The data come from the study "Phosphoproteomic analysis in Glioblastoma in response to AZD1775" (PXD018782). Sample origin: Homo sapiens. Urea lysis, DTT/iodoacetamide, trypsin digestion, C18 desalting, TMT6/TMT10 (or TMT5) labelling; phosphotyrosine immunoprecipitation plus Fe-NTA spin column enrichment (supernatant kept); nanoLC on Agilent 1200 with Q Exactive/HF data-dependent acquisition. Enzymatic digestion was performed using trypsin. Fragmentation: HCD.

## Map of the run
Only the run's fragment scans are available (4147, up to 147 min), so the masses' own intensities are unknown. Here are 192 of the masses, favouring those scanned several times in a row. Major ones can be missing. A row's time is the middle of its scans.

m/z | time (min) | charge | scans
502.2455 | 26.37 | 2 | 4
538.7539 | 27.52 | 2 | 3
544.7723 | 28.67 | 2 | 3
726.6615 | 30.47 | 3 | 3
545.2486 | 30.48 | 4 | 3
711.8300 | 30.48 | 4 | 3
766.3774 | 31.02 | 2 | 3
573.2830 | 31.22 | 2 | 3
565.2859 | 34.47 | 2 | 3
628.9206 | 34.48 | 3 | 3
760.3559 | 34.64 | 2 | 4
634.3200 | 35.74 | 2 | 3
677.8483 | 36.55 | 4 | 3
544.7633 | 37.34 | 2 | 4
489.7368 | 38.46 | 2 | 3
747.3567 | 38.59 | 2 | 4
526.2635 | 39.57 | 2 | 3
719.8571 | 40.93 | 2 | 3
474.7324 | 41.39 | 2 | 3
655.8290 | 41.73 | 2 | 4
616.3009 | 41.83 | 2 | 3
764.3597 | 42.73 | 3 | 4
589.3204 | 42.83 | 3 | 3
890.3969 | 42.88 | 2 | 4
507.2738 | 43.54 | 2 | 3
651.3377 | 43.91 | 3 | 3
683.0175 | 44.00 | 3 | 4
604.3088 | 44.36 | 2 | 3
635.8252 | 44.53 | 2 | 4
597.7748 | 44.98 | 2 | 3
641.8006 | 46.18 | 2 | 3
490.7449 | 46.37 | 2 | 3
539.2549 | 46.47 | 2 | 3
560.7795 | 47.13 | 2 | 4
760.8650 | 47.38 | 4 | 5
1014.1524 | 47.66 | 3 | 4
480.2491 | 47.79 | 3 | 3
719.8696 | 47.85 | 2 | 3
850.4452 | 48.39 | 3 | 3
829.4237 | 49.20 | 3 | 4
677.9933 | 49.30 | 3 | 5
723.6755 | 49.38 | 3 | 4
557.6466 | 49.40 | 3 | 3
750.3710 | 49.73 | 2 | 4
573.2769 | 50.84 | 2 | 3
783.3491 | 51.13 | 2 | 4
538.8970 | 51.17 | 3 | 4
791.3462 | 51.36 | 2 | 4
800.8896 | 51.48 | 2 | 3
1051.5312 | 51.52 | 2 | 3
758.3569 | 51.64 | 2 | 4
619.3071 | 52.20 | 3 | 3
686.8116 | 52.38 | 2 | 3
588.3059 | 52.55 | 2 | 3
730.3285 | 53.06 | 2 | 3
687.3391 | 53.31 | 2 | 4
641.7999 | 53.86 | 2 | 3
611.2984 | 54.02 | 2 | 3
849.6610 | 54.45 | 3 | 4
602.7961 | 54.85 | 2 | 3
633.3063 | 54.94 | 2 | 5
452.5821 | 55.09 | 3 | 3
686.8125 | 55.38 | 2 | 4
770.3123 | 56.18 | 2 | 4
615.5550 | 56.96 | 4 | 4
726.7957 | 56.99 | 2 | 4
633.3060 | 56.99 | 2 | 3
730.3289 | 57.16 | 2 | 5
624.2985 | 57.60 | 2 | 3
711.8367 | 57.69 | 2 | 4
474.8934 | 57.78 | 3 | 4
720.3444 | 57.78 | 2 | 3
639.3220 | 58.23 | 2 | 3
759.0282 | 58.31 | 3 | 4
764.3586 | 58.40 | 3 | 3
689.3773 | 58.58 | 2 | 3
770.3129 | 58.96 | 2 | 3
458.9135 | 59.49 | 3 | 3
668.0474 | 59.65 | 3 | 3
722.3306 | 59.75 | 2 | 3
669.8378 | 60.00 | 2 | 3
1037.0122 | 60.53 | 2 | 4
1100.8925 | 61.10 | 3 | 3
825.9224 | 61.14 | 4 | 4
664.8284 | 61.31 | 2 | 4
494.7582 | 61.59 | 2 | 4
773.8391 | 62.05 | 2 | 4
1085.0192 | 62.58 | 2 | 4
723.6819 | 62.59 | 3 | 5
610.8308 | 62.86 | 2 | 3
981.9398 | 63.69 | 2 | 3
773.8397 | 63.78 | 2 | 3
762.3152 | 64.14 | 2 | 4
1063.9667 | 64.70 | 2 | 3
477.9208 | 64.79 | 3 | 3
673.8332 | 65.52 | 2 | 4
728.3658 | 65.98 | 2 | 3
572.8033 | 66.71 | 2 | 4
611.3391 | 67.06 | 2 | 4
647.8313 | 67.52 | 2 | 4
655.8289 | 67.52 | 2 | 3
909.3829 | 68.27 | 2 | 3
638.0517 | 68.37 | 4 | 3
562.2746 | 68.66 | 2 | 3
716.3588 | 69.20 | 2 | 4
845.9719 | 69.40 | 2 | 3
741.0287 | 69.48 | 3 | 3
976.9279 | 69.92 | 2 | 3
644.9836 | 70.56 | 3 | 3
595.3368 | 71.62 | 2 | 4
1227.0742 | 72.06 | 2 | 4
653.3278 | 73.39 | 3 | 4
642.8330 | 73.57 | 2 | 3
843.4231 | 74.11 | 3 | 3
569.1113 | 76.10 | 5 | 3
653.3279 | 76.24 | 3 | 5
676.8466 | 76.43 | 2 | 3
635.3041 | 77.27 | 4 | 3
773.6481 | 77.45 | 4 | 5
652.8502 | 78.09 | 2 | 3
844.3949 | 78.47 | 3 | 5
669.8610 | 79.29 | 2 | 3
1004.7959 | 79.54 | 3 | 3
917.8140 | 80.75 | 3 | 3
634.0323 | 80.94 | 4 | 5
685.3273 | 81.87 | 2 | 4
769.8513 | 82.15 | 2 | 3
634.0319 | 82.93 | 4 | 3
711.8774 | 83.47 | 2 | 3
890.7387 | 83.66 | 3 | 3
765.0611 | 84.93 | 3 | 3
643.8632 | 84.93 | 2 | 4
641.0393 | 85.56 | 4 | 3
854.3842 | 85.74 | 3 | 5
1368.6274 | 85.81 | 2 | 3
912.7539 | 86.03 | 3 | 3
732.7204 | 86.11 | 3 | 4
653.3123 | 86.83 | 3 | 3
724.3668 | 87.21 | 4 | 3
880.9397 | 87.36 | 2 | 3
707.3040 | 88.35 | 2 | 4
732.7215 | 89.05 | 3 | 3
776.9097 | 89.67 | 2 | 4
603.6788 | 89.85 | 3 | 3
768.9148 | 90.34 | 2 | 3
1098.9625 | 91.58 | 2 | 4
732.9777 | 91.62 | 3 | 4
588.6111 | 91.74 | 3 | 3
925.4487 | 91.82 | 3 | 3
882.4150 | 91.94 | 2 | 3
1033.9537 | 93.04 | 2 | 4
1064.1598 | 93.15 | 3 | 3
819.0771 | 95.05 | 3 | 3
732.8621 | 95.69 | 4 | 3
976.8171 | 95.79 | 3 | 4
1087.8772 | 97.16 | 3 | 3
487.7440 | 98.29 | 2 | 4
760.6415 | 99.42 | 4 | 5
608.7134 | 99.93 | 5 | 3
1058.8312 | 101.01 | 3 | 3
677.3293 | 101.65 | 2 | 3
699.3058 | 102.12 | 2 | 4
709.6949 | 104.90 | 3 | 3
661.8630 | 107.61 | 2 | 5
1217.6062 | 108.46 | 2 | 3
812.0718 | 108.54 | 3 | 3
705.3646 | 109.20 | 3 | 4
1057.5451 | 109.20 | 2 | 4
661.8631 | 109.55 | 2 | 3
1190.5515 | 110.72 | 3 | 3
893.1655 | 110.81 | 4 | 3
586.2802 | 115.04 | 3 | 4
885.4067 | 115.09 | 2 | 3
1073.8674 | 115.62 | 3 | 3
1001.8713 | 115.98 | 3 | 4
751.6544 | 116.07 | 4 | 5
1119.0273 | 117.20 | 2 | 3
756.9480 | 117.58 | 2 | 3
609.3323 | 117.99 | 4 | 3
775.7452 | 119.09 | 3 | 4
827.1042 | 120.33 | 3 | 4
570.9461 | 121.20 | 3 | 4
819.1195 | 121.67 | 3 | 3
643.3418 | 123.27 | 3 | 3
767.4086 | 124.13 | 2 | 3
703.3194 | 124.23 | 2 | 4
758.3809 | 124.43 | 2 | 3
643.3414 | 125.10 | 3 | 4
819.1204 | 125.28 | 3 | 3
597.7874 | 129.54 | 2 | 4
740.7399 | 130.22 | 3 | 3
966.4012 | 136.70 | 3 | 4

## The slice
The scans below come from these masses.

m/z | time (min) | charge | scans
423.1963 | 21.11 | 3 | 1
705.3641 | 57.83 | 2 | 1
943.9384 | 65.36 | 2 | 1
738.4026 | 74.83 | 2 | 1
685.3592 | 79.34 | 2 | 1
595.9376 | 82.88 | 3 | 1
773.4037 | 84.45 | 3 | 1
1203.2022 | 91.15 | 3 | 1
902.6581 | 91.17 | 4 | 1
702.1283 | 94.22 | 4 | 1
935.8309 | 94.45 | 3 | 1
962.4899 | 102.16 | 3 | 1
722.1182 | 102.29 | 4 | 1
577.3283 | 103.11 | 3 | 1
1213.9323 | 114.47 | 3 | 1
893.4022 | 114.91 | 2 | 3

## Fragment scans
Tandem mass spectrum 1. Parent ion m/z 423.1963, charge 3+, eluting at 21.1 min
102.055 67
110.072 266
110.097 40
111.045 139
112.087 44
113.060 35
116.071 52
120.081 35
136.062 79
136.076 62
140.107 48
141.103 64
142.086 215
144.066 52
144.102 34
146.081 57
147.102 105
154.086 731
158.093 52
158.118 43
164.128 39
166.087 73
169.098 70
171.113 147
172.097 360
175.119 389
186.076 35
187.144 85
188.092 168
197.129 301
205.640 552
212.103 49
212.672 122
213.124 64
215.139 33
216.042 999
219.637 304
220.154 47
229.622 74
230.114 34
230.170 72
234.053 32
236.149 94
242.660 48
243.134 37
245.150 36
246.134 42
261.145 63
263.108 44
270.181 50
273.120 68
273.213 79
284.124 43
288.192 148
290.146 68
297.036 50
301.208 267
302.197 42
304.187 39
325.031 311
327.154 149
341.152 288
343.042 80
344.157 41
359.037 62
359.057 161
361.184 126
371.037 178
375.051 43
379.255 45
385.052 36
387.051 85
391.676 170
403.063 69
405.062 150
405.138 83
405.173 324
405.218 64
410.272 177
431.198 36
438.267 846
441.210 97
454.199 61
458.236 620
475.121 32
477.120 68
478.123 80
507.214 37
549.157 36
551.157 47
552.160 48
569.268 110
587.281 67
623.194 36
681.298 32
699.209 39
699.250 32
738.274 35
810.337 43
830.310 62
What it could be:
- (tmt)-AHY(ph)EPADR (firm, 99%)
Matched peaks: immonium E = 102.055 | immonium H = 110.072 | immonium R-NH3 = 112.087 | immonium Y = 136.076 | y1-NH3 = 158.093 | y1 = 175.119 | immonium Y(ph) = 216.042 | b2 2+ = 219.637 | y4 2+ = 229.622 | tag ion = 230.170 | y2-NH3 = 273.120 | a1 = 273.213 | int(PAD) = 284.124 | y2 = 290.146 | b1 = 301.208 | b3 2+ = 341.152 | y3-NH3 = 344.157 | y3 = 361.184 | a2 = 410.272 | b2 = 438.267 | y4-NH3 = 441.210 | b5 2+ = 454.199 | y4 = 458.236 | y5-H2O = 569.268 | y5 = 587.281 | b3 = 681.298 | b4 = 810.337 | y6 = 830.310

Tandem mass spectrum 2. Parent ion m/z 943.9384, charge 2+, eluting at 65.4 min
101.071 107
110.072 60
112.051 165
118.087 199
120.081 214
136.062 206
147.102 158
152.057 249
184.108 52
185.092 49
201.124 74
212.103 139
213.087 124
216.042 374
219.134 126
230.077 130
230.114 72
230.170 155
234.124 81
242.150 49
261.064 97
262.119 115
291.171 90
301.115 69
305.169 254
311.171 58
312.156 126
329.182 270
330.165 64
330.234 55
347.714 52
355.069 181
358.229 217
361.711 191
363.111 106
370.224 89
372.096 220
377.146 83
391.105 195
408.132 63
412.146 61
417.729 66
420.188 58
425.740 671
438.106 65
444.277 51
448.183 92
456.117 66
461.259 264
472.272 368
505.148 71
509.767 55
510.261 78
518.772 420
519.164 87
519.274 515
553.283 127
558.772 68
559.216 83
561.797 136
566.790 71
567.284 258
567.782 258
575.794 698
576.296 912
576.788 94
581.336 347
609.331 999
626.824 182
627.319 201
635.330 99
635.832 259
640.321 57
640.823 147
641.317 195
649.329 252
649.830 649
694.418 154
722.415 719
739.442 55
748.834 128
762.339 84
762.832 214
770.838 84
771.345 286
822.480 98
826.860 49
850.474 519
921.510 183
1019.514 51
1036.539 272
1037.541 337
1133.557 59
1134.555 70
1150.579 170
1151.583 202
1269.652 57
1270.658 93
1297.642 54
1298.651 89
What it could be:
- (tmt)-QNHLQADNFY(ph)QTV (firm, 99%)
Matched peaks: immonium Q = 101.071 | immonium H = 110.072 | y1 = 118.087 | immonium F = 120.081 | y2-H2O = 201.124 | int(QT-H2O) = 212.103 | immonium Y(ph) = 216.042 | y2 = 219.134 | int(DN) = 230.077 | int(QT) = 230.114 | tag ion = 230.170 | int(NF-CO) = 234.124 | int(LQ) = 242.150 | int(NF) = 262.119 | int(ADN) = 301.115 | y3-H2O = 329.182 | y3-NH3 = 330.165 | a1 = 330.234 | b1 = 358.229 | int(FY(ph)-CO) = 363.111 | int(Y(ph)Q) = 372.096 | int(DNF) = 377.146 | int(FY(ph)) = 391.105 | a2 = 444.277 | int(ADNF) = 448.183 | b6 2+ = 461.259 | b2 = 472.272 | int(NFY(ph)) = 505.148 | b7-H2O 2+ = 509.767 | b7-NH3 2+ = 510.261 | b7 2+ = 518.772 | int(FY(ph)Q) = 519.164 | b7 2+ 13C = 519.274 | b8-H2O 2+ = 566.790 | b8-NH3 2+ = 567.284 | b8-NH3 2+ 13C = 567.782 | b8 2+ = 575.794 | b8 2+ 13C = 576.296 | a3 = 581.336 | b3 = 609.331 | b9-H2O 2+ = 640.321 | b9 2+ = 649.329 | a4 = 694.418 | b4 = 722.415 | b10 2+ = 770.838 | a5 = 822.480 | b5 = 850.474 | b6 = 921.510 | b7-NH3 = 1019.514 | b7 = 1036.539 | b7 13C = 1037.541 | b8-NH3 = 1133.557 | b8-NH3 13C = 1134.555 | b8 = 1150.579 | b8 13C = 1151.583 | a9 = 1269.652 | b9 = 1297.642

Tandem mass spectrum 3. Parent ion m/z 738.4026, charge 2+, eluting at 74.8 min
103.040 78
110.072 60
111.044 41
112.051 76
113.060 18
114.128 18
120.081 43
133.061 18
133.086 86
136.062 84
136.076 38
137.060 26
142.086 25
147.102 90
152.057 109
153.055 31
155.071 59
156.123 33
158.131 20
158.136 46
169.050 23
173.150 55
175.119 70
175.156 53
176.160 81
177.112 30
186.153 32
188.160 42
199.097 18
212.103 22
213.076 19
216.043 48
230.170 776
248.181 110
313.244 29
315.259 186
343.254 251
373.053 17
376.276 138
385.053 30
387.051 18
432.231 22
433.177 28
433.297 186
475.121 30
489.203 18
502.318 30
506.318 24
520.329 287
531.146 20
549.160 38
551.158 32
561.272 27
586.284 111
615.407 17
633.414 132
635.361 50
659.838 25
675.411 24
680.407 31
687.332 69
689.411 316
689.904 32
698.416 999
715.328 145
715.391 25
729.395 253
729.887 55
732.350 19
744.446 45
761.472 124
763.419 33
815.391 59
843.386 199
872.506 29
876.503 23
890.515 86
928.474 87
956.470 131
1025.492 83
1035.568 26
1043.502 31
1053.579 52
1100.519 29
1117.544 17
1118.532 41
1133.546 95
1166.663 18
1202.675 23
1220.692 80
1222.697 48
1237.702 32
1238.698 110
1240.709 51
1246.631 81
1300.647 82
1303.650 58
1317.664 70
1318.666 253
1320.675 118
What it could be:
- (tmt)-LY(ph)EQLSGK(tmt) (firm, 99%)
Matched peaks: immonium Y = 136.076 | immonium Y(ph) = 216.043 | tag ion = 230.170 | a1 = 315.259 | b1 = 343.254 | y1 = 376.276 | y2 = 433.297 | y3-H2O = 502.318 | y3 = 520.329 | b2 = 586.284 | y4-H2O = 615.407 | y4 = 633.414 | a3 = 687.332 | parent-H3PO4 2+ = 689.411 | b3 = 715.328 | parent-H2O 2+ = 729.395 | parent-NH3 2+ = 729.887 | y5-NH3 = 744.446 | y5 = 761.472 | a4 = 815.391 | b4 = 843.386 | y6-H2O = 872.506 | y6 = 890.515 | a5 = 928.474 | b5 = 956.470 | b6-H2O = 1025.492 | b6 = 1043.502 | b7 = 1100.519 | y7 = 1133.546

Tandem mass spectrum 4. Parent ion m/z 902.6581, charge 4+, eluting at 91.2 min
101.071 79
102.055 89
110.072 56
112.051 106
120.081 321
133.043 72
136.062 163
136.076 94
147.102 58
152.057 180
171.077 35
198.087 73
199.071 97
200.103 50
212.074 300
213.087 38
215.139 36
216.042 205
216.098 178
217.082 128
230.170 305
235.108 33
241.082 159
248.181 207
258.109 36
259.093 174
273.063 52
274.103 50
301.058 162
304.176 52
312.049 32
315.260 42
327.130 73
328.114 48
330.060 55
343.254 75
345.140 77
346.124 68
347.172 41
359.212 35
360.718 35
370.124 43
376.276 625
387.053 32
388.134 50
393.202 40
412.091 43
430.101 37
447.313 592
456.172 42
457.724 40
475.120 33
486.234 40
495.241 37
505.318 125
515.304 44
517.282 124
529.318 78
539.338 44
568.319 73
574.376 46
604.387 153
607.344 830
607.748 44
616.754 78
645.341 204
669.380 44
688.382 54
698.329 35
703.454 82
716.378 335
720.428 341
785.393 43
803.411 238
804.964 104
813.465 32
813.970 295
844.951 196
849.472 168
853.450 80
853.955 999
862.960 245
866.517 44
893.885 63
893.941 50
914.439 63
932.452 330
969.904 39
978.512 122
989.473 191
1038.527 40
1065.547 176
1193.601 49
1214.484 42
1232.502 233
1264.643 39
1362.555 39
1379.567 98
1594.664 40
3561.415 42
What it could be:
- (tmt)-EGTQASEGY(ph)FSQSQEEEFAQSEELC(cam)AK(tmt) (firm, 99%)
Matched peaks: immonium Q = 101.071 | immonium E = 102.055 | immonium F = 120.081 | immonium C(cam) = 133.043 | immonium Y = 136.076 | int(SQ-H2O) = 198.087 | int(SE-H2O) = 199.071 | int(QA) = 200.103 | immonium Y(ph) = 216.042 | int(SQ) = 216.098 | int(SE) = 217.082 | tag ion = 230.170 | int(FS) = 235.108 | int(EE-H2O) = 241.082 | int(QE) = 258.109 | int(EE) = 259.093 | int(GY(ph)-CO) = 273.063 | int(SEG) = 274.103 | int(GY(ph)) = 301.058 | y3 2+ = 304.176 | int(SQE-H2O) = 327.130 | int(SEE-H2O) = 328.114 | int(SQE) = 345.140 | int(SEE) = 346.124 | int(FAQ) = 347.172 | b1 = 359.212 | y4 2+ = 360.718 | int(EEE-H2O) = 370.124 | y1 = 376.276 | int(EEE) = 388.134 | int(EGY(ph)-H2O) = 412.091 | int(EGY(ph)) = 430.101 | y2 = 447.313 | b3 = 517.282 | y3 = 607.344 | b4 = 645.341 | a5 = 688.382 | b5 = 716.378 | y4 = 720.428 | b6-H2O = 785.393 | b6 = 803.411 | y5 = 849.472 | b7-H2O = 914.439 | b7 = 932.452 | y6 = 978.512 | b8 = 989.473 | y7 = 1065.547 | y8 = 1193.601 | b9-H2O = 1214.484 | b9 = 1232.502 | y9 = 1264.643 | b10-NH3 = 1362.555 | b10 = 1379.567 | b12 = 1594.664

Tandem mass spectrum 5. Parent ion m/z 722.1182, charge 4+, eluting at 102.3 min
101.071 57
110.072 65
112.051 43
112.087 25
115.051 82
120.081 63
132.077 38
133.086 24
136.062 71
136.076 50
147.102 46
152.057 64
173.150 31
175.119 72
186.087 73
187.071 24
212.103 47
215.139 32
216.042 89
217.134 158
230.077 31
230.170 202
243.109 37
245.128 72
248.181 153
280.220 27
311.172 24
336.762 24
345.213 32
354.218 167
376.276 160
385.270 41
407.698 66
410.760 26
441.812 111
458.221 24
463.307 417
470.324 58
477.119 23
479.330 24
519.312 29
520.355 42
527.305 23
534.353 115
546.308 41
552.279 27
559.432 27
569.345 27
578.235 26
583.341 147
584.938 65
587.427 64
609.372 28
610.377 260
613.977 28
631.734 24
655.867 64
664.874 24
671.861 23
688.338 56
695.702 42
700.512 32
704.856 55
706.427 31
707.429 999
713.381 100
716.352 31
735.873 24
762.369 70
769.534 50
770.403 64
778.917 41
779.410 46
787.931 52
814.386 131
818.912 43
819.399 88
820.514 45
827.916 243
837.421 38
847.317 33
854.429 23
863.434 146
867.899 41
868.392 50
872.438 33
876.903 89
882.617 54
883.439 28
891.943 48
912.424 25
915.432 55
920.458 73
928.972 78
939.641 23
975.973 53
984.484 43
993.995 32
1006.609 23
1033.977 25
What it could be:
- (tmt)-K(tmt)LS(ph)LGQY(ph)DNDAGGQLPFSK(tmt) (firm, 99%)
Matched peaks: immonium Q = 101.071 | int(GG) = 115.051 | immonium F = 120.081 | immonium Y = 136.076 | int(GQ) = 186.087 | int(DA) = 187.071 | immonium Y(ph) = 216.042 | int(PF-CO) = 217.134 | int(DN) = 230.077 | tag ion = 230.170 | int(GGQ) = 243.109 | int(PF) = 245.128 | y4-H2O 2+ = 345.213 | y4 2+ = 354.218 | y1 = 376.276 | b3-H3PO4 2+ = 385.270 | y5 2+ = 410.760 | b4-H3PO4 2+ = 441.812 | y2 = 463.307 | b5-H3PO4 2+ = 470.324 | b5 2+ = 519.312 | b6-H3PO4 2+ = 534.353 | a1 = 559.432 | b6 2+ = 583.341 | b1 = 587.427 | y3 = 610.377 | b7-H3PO4 2+ = 655.867 | b2 = 700.512 | b7 2+ = 704.856 | y4 = 707.429 | b8-H3PO4 2+ = 713.381 | b8 2+ = 762.369 | b3-H3PO4 = 769.534 | b9-H3PO4 2+ = 770.403 | b9 2+ = 819.399 | y5 = 820.514 | b10-H3PO4 2+ = 827.916 | b11-H3PO4 2+ = 863.434 | b10-H2O 2+ = 867.899 | b10-NH3 2+ = 868.392 | b10 2+ = 876.903 | b4-H3PO4 = 882.617 | b12-H3PO4 2+ = 891.943 | b11 2+ = 912.424 | b13-H3PO4 2+ = 920.458 | b5-H3PO4 = 939.641 | b14-H3PO4 2+ = 984.484

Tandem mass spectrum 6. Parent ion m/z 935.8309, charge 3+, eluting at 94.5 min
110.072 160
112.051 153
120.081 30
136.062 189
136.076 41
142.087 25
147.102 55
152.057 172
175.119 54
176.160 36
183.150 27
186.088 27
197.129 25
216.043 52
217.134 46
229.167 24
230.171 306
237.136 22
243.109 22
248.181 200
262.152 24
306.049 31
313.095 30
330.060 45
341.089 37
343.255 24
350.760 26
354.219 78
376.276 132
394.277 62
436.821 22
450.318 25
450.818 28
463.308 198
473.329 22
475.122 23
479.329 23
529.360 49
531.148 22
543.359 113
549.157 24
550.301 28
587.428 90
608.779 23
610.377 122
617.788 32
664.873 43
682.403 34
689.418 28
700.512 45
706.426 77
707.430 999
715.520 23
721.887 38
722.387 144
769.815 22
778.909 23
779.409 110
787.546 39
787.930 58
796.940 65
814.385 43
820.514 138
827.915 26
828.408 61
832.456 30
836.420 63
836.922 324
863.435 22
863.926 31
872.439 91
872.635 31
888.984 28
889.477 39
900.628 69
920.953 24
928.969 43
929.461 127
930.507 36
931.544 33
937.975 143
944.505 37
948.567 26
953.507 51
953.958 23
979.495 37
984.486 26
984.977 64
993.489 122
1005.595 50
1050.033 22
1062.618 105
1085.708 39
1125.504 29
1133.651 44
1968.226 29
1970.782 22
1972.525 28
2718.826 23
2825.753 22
Relative to scan 5, this peptide measures about 79.97 Da lighter. Shared peaks include scan 5's b1, b2, y1, y2, y3, y4, y4 2+ and y5. Shifted by that mass, divided by the ion's charge: scan 5's b5 2+ to 479.329, b6 2+ to 543.359, b7 2+ to 664.873, b8 2+ to 722.387, b9 2+ to 779.409.
What it could be:
- (tmt)-K(tmt)LSLGQY(ph)DNDAGGQLPFSK(tmt) (firm, 99%)
Matched peaks: immonium F = 120.081 | immonium Y = 136.076 | int(GQ) = 186.088 | immonium Y(ph) = 216.043 | tag ion = 230.171 | int(GGQ) = 243.109 | b2 2+ = 350.760 | y4 2+ = 354.219 | y1 = 376.276 | b3 2+ = 394.277 | b4 2+ = 450.818 | y2 = 463.308 | b5 2+ = 479.329 | b6 2+ = 543.359 | b1 = 587.428 | y3 = 610.377 | b7 2+ = 664.873 | y4-H2O = 689.418 | b2 = 700.512 | y4 = 707.430 | b8 2+ = 722.387 | b9 2+ = 779.409 | b3 = 787.546 | y5 = 820.514 | b10-H2O 2+ = 827.915 | b10-NH3 2+ = 828.408 | b10 2+ = 836.922 | b11-H2O 2+ = 863.435 | b11-NH3 2+ = 863.926 | b11 2+ = 872.439 | a4 = 872.635 | b4 = 900.628 | b13-NH3 2+ = 920.953 | b13 2+ = 929.461 | y6-NH3 = 931.544 | y6 = 948.567 | b14-H2O 2+ = 984.486 | b14-NH3 2+ = 984.977 | b14 2+ = 993.489 | y7 = 1005.595 | b15 2+ = 1050.033 | y8 = 1062.618 | b6 = 1085.708 | y9 = 1133.651

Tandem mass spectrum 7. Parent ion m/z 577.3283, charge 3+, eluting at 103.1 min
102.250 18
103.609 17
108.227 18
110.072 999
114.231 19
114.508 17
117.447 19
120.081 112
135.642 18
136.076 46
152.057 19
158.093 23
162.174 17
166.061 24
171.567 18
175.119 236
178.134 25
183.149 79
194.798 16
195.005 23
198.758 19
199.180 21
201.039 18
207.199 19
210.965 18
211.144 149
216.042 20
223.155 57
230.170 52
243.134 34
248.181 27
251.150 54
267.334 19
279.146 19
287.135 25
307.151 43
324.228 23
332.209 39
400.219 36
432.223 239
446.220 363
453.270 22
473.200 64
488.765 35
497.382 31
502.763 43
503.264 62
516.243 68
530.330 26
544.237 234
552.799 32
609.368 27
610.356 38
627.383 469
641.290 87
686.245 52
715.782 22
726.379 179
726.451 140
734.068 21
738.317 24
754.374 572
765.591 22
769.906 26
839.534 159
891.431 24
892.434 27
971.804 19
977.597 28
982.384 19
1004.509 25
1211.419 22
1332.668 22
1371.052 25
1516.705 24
What it could be:
- (tmt)-Y(ph)APLHLVPLIER (firm, 99%)
Matched peaks: immonium H = 110.072 | immonium Y = 136.076 | y1-NH3 = 158.093 | y1 = 175.119 | int(PL-CO) = 183.149 | int(PL) = 211.144 | immonium Y(ph) = 216.042 | int(LH-CO) = 223.155 | tag ion = 230.170 | int(IE) = 243.134 | int(LH) = 251.150 | y2-NH3 = 287.135 | int(PLI) = 324.228 | y3-NH3 = 400.219 | b5 2+ = 446.220 | int(PLIE) = 453.270 | b1 = 473.200 | b6 2+ = 502.763 | a2 = 516.243 | y4 = 530.330 | b2 = 544.237 | y5-H2O = 609.368 | y5-NH3 = 610.356 | y5 = 627.383 | b3 = 641.290 | a4 = 726.379 | y6 = 726.451 | b4 = 754.374 | y7 = 839.534 | b5 = 891.431 | b5 13C = 892.434 | b6 = 1004.509

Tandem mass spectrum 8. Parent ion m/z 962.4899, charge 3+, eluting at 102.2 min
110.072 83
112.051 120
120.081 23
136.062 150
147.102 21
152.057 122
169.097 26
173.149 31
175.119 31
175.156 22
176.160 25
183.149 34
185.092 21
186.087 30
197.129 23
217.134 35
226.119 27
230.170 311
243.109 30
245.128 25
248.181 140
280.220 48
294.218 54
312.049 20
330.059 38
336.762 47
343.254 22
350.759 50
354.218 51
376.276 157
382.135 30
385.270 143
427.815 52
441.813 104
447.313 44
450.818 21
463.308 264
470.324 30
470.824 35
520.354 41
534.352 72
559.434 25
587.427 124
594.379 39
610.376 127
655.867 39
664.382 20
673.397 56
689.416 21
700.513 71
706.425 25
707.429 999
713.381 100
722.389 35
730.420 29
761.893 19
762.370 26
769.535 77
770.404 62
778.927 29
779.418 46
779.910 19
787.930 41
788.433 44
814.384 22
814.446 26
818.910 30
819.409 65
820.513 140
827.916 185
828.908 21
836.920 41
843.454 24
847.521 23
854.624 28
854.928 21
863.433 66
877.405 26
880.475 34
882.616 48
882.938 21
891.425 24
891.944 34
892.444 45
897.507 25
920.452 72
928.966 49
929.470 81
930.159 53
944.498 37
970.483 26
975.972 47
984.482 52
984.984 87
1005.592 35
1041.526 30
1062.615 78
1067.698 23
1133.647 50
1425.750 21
The same neutral mass as scan 5, in a different charge state and at about the same time. The peaks in common include scan 5's b2, b8 2+, y1, y2, y3, y4, y4 2+ and y5.
What it could be:
- (tmt)-K(tmt)LS(ph)LGQY(ph)DNDAGGQLPFSK(tmt) (firm, 99%)
Matched peaks: immonium F = 120.081 | int(GQ) = 186.087 | int(PF-CO) = 217.134 | tag ion = 230.170 | int(GGQ) = 243.109 | int(PF) = 245.128 | b1 2+ = 294.218 | b2 2+ = 350.759 | y4 2+ = 354.218 | y1 = 376.276 | b3-H3PO4 2+ = 385.270 | b4-H3PO4 2+ = 441.813 | y2 = 463.308 | b5-H3PO4 2+ = 470.324 | b5-H3PO4 2+ 13C = 470.824 | b6-H3PO4 2+ = 534.352 | a1 = 559.434 | b1 = 587.427 | y3 = 610.376 | b7-H3PO4 2+ = 655.867 | y4-H2O = 689.416 | b2 = 700.513 | y4 = 707.429 | b8-H3PO4 2+ = 713.381 | b8 2+ = 762.370 | b3-H3PO4 = 769.535 | b9-H3PO4 2+ = 770.404 | y5 = 820.513 | b10-H3PO4 2+ = 827.916 | b11-H3PO4 2+ = 863.433 | b4-H3PO4 = 882.616 | b12-H3PO4 2+ = 891.944 | b12-H3PO4 2+ 13C = 892.444 | b13-H3PO4 2+ = 920.452 | b14-H3PO4 2+ = 984.482 | b14-H3PO4 2+ 13C = 984.984 | y7 = 1005.592 | y8 = 1062.615 | b6-H3PO4 = 1067.698 | y9 = 1133.647 | b8-H3PO4 = 1425.750

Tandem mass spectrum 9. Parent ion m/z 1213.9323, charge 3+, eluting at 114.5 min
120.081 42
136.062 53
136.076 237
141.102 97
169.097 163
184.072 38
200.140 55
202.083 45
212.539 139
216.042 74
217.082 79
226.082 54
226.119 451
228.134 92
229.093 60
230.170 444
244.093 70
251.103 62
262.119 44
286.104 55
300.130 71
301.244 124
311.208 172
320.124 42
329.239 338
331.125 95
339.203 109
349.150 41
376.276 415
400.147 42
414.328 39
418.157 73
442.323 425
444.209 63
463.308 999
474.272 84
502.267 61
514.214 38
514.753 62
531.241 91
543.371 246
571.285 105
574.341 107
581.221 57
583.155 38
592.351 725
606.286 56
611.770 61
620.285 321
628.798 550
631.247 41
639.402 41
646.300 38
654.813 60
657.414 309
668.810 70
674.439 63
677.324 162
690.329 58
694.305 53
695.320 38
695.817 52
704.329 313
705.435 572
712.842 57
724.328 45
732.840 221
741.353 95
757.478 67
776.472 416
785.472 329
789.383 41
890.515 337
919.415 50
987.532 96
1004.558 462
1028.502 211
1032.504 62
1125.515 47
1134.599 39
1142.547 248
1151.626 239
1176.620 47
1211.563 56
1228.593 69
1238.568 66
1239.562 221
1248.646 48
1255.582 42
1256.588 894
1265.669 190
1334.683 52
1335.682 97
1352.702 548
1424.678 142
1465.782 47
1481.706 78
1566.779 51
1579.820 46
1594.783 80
What it could be:
- (tmt)-VITNQY(ph)NNPAGLYSSENISNFNNALESK(tmt) (firm, 99%)
Matched peaks: immonium F = 120.081 | immonium Y = 136.076 | int(PA-CO) = 141.102 | int(PA) = 169.097 | int(SN-H2O) = 184.072 | int(NI-CO) = 200.140 | int(SN) = 202.083 | immonium Y(ph) = 216.042 | int(SE) = 217.082 | int(EN-H2O) = 226.082 | int(PAG) = 226.119 | int(NI) = 228.134 | int(NN) = 229.093 | tag ion = 230.170 | int(EN) = 244.093 | int(YS) = 251.103 | int(NF) = 262.119 | int(NNA) = 300.130 | a1 = 301.244 | b1 = 329.239 | int(SEN) = 331.125 | int(PAGL) = 339.203 | int(SNF) = 349.150 | y1 = 376.276 | a2 = 414.328 | int(SSEN) = 418.157 | b2 = 442.323 | int(SENI) = 444.209 | y2 = 463.308 | int(PAGLY) = 502.267 | b3 = 543.371 | y3-H2O = 574.341 | y3 = 592.351 | b4-H2O = 639.402 | b4 = 657.414 | y4 = 705.435 | a5 = 757.478 | y5 = 776.472 | b5 = 785.472 | y6 = 890.515 | y7-NH3 = 987.532 | y7 = 1004.558 | b6 = 1028.502 | b7-NH3 = 1125.515 | y8-NH3 = 1134.599 | b7 = 1142.547 | y8 = 1151.626 | a8 = 1228.593 | b8-H2O = 1238.568 | b8-NH3 = 1239.562 | y9-NH3 = 1248.646 | b8 = 1256.588 | y9 = 1265.669 | y10-H2O = 1334.683 | y10-NH3 = 1335.682 | y10 = 1352.702 | b10 = 1424.678 | y11 = 1465.782 | b11 = 1481.706 | a12 = 1566.779 | y12 = 1579.820 | b12 = 1594.783

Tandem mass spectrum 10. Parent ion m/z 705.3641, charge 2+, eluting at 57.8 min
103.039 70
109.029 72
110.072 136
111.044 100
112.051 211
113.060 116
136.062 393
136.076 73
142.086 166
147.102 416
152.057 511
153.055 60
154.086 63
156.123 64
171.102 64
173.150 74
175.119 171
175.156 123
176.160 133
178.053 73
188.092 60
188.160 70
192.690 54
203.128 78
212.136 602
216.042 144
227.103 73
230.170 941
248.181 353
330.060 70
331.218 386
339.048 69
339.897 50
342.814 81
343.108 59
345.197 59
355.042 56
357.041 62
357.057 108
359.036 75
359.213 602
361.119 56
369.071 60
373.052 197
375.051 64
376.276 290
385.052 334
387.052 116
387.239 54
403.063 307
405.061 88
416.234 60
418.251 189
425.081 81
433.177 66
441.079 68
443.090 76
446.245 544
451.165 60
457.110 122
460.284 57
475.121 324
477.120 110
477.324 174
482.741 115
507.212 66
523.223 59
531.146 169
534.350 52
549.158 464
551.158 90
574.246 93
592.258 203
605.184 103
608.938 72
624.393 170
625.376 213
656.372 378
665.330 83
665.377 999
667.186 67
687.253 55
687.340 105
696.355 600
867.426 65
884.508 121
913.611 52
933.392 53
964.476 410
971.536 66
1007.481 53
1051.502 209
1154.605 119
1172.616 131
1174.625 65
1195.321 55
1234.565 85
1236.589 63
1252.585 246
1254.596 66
What it could be:
- (tmt)-ESPY(ph)FTK(tmt) (firm, 99%)
Matched peaks: immonium Y = 136.076 | immonium Y(ph) = 216.042 | tag ion = 230.170 | a1 = 331.218 | b1 = 359.213 | y1 = 376.276 | a2 = 418.251 | b2 = 446.245 | y2 = 477.324 | y5 2+ = 482.741 | y3 = 624.393 | parent-H3PO4 2+ = 656.372 | parent-H2O 2+ = 696.355 | y4 = 867.426 | b5 = 933.392 | y5 = 964.476 | y6 = 1051.502

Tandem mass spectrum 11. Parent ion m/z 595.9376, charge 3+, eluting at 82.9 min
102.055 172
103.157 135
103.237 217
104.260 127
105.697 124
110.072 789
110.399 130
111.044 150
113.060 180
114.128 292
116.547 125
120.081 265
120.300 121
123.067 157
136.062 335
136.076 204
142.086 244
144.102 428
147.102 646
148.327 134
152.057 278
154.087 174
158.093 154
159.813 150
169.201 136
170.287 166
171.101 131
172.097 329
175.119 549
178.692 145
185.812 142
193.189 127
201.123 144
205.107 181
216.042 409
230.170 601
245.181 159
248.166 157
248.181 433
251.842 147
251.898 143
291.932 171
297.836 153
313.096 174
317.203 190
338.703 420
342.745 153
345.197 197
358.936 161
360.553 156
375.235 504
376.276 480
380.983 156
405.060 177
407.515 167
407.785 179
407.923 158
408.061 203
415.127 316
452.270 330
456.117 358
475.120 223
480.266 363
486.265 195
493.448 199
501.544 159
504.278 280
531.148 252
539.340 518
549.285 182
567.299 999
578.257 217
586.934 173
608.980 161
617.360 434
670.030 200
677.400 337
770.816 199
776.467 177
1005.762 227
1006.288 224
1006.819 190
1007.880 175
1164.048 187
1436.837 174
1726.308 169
What it could be:
- (tmt)-SYSPY(ph)DM(ox)LESIR (firm, 98%)
Matched peaks: immonium E = 102.055 | immonium Y = 136.076 | y1-NH3 = 158.093 | y1 = 175.119 | immonium Y(ph) = 216.042 | tag ion = 230.170 | b1 = 317.203 | y3 = 375.235 | a2 = 452.270 | int(PY(ph)D) = 456.117 | b2 = 480.266 | y4-H2O = 486.265 | y4 = 504.278 | b3-H2O = 549.285 | b3 = 567.299 | y5 = 617.360

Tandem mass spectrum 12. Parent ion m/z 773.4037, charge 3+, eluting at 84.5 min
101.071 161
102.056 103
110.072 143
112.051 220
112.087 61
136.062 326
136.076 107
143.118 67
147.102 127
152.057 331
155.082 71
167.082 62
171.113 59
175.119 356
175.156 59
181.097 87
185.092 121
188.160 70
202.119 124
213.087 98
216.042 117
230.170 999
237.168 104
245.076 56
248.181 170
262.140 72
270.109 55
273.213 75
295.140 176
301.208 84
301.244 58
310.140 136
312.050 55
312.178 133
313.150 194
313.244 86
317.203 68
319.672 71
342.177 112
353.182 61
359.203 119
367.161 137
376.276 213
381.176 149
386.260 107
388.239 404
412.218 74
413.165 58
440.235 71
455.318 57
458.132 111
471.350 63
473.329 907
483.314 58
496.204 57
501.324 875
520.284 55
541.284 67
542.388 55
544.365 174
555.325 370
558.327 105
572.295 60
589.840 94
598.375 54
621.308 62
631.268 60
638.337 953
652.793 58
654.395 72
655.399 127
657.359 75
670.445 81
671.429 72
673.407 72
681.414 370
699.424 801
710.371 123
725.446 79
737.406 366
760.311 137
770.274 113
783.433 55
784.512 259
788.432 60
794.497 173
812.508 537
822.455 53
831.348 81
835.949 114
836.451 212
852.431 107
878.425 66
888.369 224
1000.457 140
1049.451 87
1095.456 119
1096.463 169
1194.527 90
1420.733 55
What it could be:
- (tmt)-ASLPTLPSQVY(ph)DVPTQHR (good, 90%)
Matched peaks: immonium Q = 101.071 | immonium H = 110.072 | immonium R-NH3 = 112.087 | immonium Y = 136.076 | int(PS-H2O) = 167.082 | y1 = 175.119 | int(PS) = 185.092 | immonium Y(ph) = 216.042 | tag ion = 230.170 | y4-H2O 2+ = 262.140 | a1 = 273.213 | int(PSQ-H2O) = 295.140 | b1 = 301.208 | y2 = 312.178 | int(PSQ) = 313.150 | y5 2+ = 319.672 | b2 = 388.239 | int(PSQV) = 412.218 | y3 = 440.235 | int(VY(ph)D) = 458.132 | a3 = 473.329 | b3-H2O = 483.314 | b3 = 501.324 | y4 = 541.284 | b4 = 598.375 | y5-NH3 = 621.308 | y5 = 638.337 | y10-H2O 2+ = 652.793 | a5 = 671.429 | b5-H2O = 681.414 | b5 = 699.424 | y6 = 737.406 | int(PSQVY(ph)D) = 770.274 | a6 = 784.512 | b6-H2O = 794.497 | b6 = 812.508 | y7 = 852.431 | y8 = 1095.456 | y9 = 1194.527

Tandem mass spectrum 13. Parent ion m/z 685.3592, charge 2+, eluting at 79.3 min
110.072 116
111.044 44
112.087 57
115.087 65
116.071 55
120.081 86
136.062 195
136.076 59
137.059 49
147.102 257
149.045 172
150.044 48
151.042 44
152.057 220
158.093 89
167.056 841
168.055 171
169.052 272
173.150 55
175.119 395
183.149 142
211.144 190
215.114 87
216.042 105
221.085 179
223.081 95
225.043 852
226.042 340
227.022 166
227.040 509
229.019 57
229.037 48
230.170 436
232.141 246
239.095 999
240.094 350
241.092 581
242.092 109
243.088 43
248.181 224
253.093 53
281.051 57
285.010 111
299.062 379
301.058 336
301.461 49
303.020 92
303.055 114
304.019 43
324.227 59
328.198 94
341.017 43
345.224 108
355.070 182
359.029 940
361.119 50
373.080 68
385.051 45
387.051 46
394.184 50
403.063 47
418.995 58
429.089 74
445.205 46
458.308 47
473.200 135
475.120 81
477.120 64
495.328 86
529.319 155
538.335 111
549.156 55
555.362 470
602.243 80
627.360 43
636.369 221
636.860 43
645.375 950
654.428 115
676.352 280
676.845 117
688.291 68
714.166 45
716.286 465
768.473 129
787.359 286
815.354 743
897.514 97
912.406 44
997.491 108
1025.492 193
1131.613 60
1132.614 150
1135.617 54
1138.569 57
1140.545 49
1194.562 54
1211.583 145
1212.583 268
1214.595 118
What it could be:
- (tmt)-Y(ph)ENVPLIGR (firm, 99%)
Matched peaks: immonium R-NH3 = 112.087 | immonium Y = 136.076 | y1-NH3 = 158.093 | y1 = 175.119 | y2-NH3 = 215.114 | immonium Y(ph) = 216.042 | tag ion = 230.170 | y2 = 232.141 | int(PLI) = 324.227 | y3-NH3 = 328.198 | y3 = 345.224 | a1 = 445.205 | y4 = 458.308 | b1 = 473.200 | y5-NH3 = 538.335 | y5 = 555.362 | b2 = 602.243 | parent-H3PO4 2+ = 636.369 | y6 = 654.428 | parent-H2O 2+ = 676.352 | parent-NH3 2+ = 676.845 | a3 = 688.291 | b3 = 716.286 | y7 = 768.473 | a4 = 787.359 | b4 = 815.354 | y8 = 897.514 | b5 = 912.406 | a6 = 997.491 | b6 = 1025.492 | b7 = 1138.569

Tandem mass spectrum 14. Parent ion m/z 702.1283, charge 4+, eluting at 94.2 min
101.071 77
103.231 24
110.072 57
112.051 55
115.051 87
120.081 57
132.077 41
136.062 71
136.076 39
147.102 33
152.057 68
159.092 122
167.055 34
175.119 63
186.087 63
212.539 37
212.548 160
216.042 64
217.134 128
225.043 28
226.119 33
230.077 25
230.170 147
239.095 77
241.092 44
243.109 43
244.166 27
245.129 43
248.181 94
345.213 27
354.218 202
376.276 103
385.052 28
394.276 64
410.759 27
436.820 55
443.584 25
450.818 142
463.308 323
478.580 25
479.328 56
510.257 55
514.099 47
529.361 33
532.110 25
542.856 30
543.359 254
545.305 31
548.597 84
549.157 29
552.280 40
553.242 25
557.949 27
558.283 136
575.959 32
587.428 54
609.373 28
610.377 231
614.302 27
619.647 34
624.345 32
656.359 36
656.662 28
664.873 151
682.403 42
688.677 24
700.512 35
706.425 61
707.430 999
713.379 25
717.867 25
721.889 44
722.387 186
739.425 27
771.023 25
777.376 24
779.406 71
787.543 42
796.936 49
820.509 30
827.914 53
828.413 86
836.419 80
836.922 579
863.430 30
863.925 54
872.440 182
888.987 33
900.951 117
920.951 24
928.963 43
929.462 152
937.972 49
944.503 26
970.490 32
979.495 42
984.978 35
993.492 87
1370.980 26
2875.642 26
The same neutral mass as scan 6, at another charge and at about the same time. The peaks in common include scan 6's b13 2+, b14 2+, y1, y2, y3, y4, y4 2+ and y5.
What it could be:
- (tmt)-K(tmt)LSLGQY(ph)DNDAGGQLPFSK(tmt) (firm, 99%)
Matched peaks: immonium Q = 101.071 | int(GG) = 115.051 | immonium F = 120.081 | immonium Y = 136.076 | int(GQ) = 186.087 | immonium Y(ph) = 216.042 | int(PF-CO) = 217.134 | int(DN) = 230.077 | tag ion = 230.170 | int(GGQ) = 243.109 | int(PF) = 245.129 | y4-H2O 2+ = 345.213 | y4 2+ = 354.218 | y1 = 376.276 | b3 2+ = 394.276 | y5 2+ = 410.759 | b4 2+ = 450.818 | y2 = 463.308 | b5 2+ = 479.328 | b6 2+ = 543.359 | b1 = 587.428 | y3 = 610.377 | b7-NH3 2+ = 656.359 | b7 2+ = 664.873 | b2 = 700.512 | y4 = 707.430 | b8-H2O 2+ = 713.379 | b8 2+ = 722.387 | b9 2+ = 779.406 | b3 = 787.543 | y5 = 820.509 | b10-H2O 2+ = 827.914 | b10-NH3 2+ = 828.413 | b10 2+ = 836.922 | b11-H2O 2+ = 863.430 | b11-NH3 2+ = 863.925 | b11 2+ = 872.440 | b12 2+ = 900.951 | b13-NH3 2+ = 920.951 | b13 2+ = 929.462 | b14-NH3 2+ = 984.978 | b14 2+ = 993.492

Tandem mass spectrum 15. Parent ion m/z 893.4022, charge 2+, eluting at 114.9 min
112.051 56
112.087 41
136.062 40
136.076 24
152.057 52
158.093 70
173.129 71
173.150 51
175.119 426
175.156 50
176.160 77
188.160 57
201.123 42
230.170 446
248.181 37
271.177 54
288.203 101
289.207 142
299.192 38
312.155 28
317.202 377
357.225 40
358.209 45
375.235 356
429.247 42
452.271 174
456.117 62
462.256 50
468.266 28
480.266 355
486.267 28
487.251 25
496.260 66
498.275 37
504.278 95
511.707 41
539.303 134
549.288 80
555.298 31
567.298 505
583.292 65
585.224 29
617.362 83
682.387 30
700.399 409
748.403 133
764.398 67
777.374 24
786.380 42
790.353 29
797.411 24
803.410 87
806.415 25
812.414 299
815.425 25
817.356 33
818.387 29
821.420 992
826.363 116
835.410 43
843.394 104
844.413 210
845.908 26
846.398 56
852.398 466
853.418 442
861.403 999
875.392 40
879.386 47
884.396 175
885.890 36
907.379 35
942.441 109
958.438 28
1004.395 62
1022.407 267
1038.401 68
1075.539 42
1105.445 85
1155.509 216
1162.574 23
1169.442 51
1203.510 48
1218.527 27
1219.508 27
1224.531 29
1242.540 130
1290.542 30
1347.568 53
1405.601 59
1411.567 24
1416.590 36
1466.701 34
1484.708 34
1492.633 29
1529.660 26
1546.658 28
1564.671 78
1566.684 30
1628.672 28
The same neutral mass as scan 11, in a different charge state, but 32 min later. Recurring here: that scan's b1, b2, b3, y1, y3, y4 and y5.
What it could be:
- (tmt)-SYSPY(ph)DM(ox)LESIR (firm, 99%)
Matched peaks: immonium R-NH3 = 112.087 | immonium Y = 136.076 | y1-NH3 = 158.093 | int(SI-CO) = 173.129 | y1 = 175.119 | int(SI) = 201.123 | tag ion = 230.170 | y2-NH3 = 271.177 | y2 = 288.203 | a1 = 289.207 | b1 = 317.202 | y3-H2O = 357.225 | y3-NH3 = 358.209 | y3 = 375.235 | a2 = 452.271 | int(PY(ph)D) = 456.117 | b2-H2O = 462.256 | b2 = 480.266 | y4-H2O = 486.267 | y4-NH3 = 487.251 | y4 = 504.278 | a3 = 539.303 | b3-H2O = 549.288 | b3 = 567.298 | y5 = 617.362 | y6-CH4SO = 700.399 | y6 = 764.398 | y7-CH4SO = 815.425 | parent-H3PO4 2+ = 844.413 | parent-CH4SO 2+ = 861.403 | a5 = 879.386 | parent-H2O 2+ = 884.396 | b5 = 907.379 | b6-H2O = 1004.395 | b6 = 1022.407 | b7-CH4SO = 1105.445 | y9-CH4SO = 1155.509 | b7 = 1169.442 | b8-CH4SO = 1218.527 | y9 = 1219.508 | y10-CH4SO = 1242.540 | b9-CH4SO = 1347.568 | y11-CH4SO = 1405.601 | b9 = 1411.567

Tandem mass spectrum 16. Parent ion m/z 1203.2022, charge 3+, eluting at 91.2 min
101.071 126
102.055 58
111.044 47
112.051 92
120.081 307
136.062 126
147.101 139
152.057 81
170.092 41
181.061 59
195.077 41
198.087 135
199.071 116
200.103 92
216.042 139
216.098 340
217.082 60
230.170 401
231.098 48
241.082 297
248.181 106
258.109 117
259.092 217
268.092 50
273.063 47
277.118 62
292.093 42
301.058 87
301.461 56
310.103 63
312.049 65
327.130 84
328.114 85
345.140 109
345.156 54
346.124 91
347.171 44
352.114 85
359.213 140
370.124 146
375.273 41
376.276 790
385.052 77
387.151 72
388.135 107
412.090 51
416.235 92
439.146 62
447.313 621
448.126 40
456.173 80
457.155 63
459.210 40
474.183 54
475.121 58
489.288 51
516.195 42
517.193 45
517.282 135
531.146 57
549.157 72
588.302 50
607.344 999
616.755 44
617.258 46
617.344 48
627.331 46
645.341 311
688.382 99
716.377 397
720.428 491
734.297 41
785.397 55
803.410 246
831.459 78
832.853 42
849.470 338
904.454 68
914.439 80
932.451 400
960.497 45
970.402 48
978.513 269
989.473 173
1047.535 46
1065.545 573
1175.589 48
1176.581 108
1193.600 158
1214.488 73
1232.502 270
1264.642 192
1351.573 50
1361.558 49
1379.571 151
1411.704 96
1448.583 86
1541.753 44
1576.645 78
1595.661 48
The same neutral mass as scan 4, at another charge and at about the same time. Shared peaks include scan 4's y2, y3, y4, y5, y6, y7, y8 and y9.
What it could be:
- (tmt)-EGTQASEGY(ph)FSQSQEEEFAQSEELC(cam)AK(tmt) (firm, 99%)
Matched peaks: immonium Q = 101.071 | immonium E = 102.055 | immonium F = 120.081 | int(SQ-H2O) = 198.087 | int(SE-H2O) = 199.071 | int(QA) = 200.103 | immonium Y(ph) = 216.042 | int(SQ) = 216.098 | int(SE) = 217.082 | tag ion = 230.170 | int(EE-CO) = 231.098 | int(EE-H2O) = 241.082 | int(QE) = 258.109 | int(EE) = 259.092 | int(GY(ph)-CO) = 273.063 | int(EF) = 277.118 | int(GY(ph)) = 301.058 | int(SQE-H2O) = 327.130 | int(SEE-H2O) = 328.114 | int(SQE) = 345.140 | int(LC(cam)A) = 345.156 | int(SEE) = 346.124 | int(FAQ) = 347.171 | b1 = 359.213 | int(EEE-H2O) = 370.124 | y1 = 376.276 | int(QEE) = 387.151 | int(EEE) = 388.135 | b2 = 416.235 | y2 = 447.313 | int(GY(ph)F) = 448.126 | int(SEEL) = 459.210 | int(SQEE) = 474.183 | a3 = 489.288 | int(QEEE) = 516.195 | b3 = 517.282 | y8-H2O 2+ = 588.302 | y3 = 607.344 | a4 = 617.344 | b4-H2O = 627.331 | b4 = 645.341 | a5 = 688.382 | b5 = 716.377 | y4 = 720.428 | b6-H2O = 785.397 | b6 = 803.410 | y5-H2O = 831.459 | y5 = 849.470 | a7 = 904.454 | b7-H2O = 914.439 | b7 = 932.451 | y6-H2O = 960.497 | y6 = 978.513 | b8 = 989.473 | y7-H2O = 1047.535 | y7 = 1065.545 | y8-H2O = 1175.589 | y8-NH3 = 1176.581 | y8 = 1193.600 | b9-H2O = 1214.488 | b9 = 1232.502 | y9 = 1264.642 | a10 = 1351.573 | b10-H2O = 1361.558 | b10 = 1379.571 | y10 = 1411.704 | b11-H2O = 1448.583 | b12-H2O = 1576.645

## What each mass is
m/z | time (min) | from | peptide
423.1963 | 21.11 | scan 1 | (tmt)-AHY(ph)EPADR
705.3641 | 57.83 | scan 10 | (tmt)-ESPY(ph)FTK(tmt)
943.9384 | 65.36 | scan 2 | (tmt)-QNHLQADNFY(ph)QTV
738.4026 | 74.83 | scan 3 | (tmt)-LY(ph)EQLSGK(tmt)
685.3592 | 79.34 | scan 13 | (tmt)-Y(ph)ENVPLIGR
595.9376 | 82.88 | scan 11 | (tmt)-SYSPY(ph)DM(ox)LESIR
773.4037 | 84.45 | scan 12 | (tmt)-ASLPTLPSQVY(ph)DVPTQHR
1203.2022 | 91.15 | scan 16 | (tmt)-EGTQASEGY(ph)FSQSQEEEFAQSEELC(cam)AK(tmt)
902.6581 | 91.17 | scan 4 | (tmt)-EGTQASEGY(ph)FSQSQEEEFAQSEELC(cam)AK(tmt)
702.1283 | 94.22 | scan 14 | (tmt)-K(tmt)LSLGQY(ph)DNDAGGQLPFSK(tmt)
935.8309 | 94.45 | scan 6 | (tmt)-K(tmt)LSLGQY(ph)DNDAGGQLPFSK(tmt)
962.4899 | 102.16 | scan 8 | (tmt)-K(tmt)LS(ph)LGQY(ph)DNDAGGQLPFSK(tmt)
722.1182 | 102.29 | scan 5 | (tmt)-K(tmt)LS(ph)LGQY(ph)DNDAGGQLPFSK(tmt)
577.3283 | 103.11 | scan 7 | (tmt)-Y(ph)APLHLVPLIER
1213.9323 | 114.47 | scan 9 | (tmt)-VITNQY(ph)NNPAGLYSSENISNFNNALESK(tmt)
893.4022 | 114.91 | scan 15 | (tmt)-SYSPY(ph)DM(ox)LESIR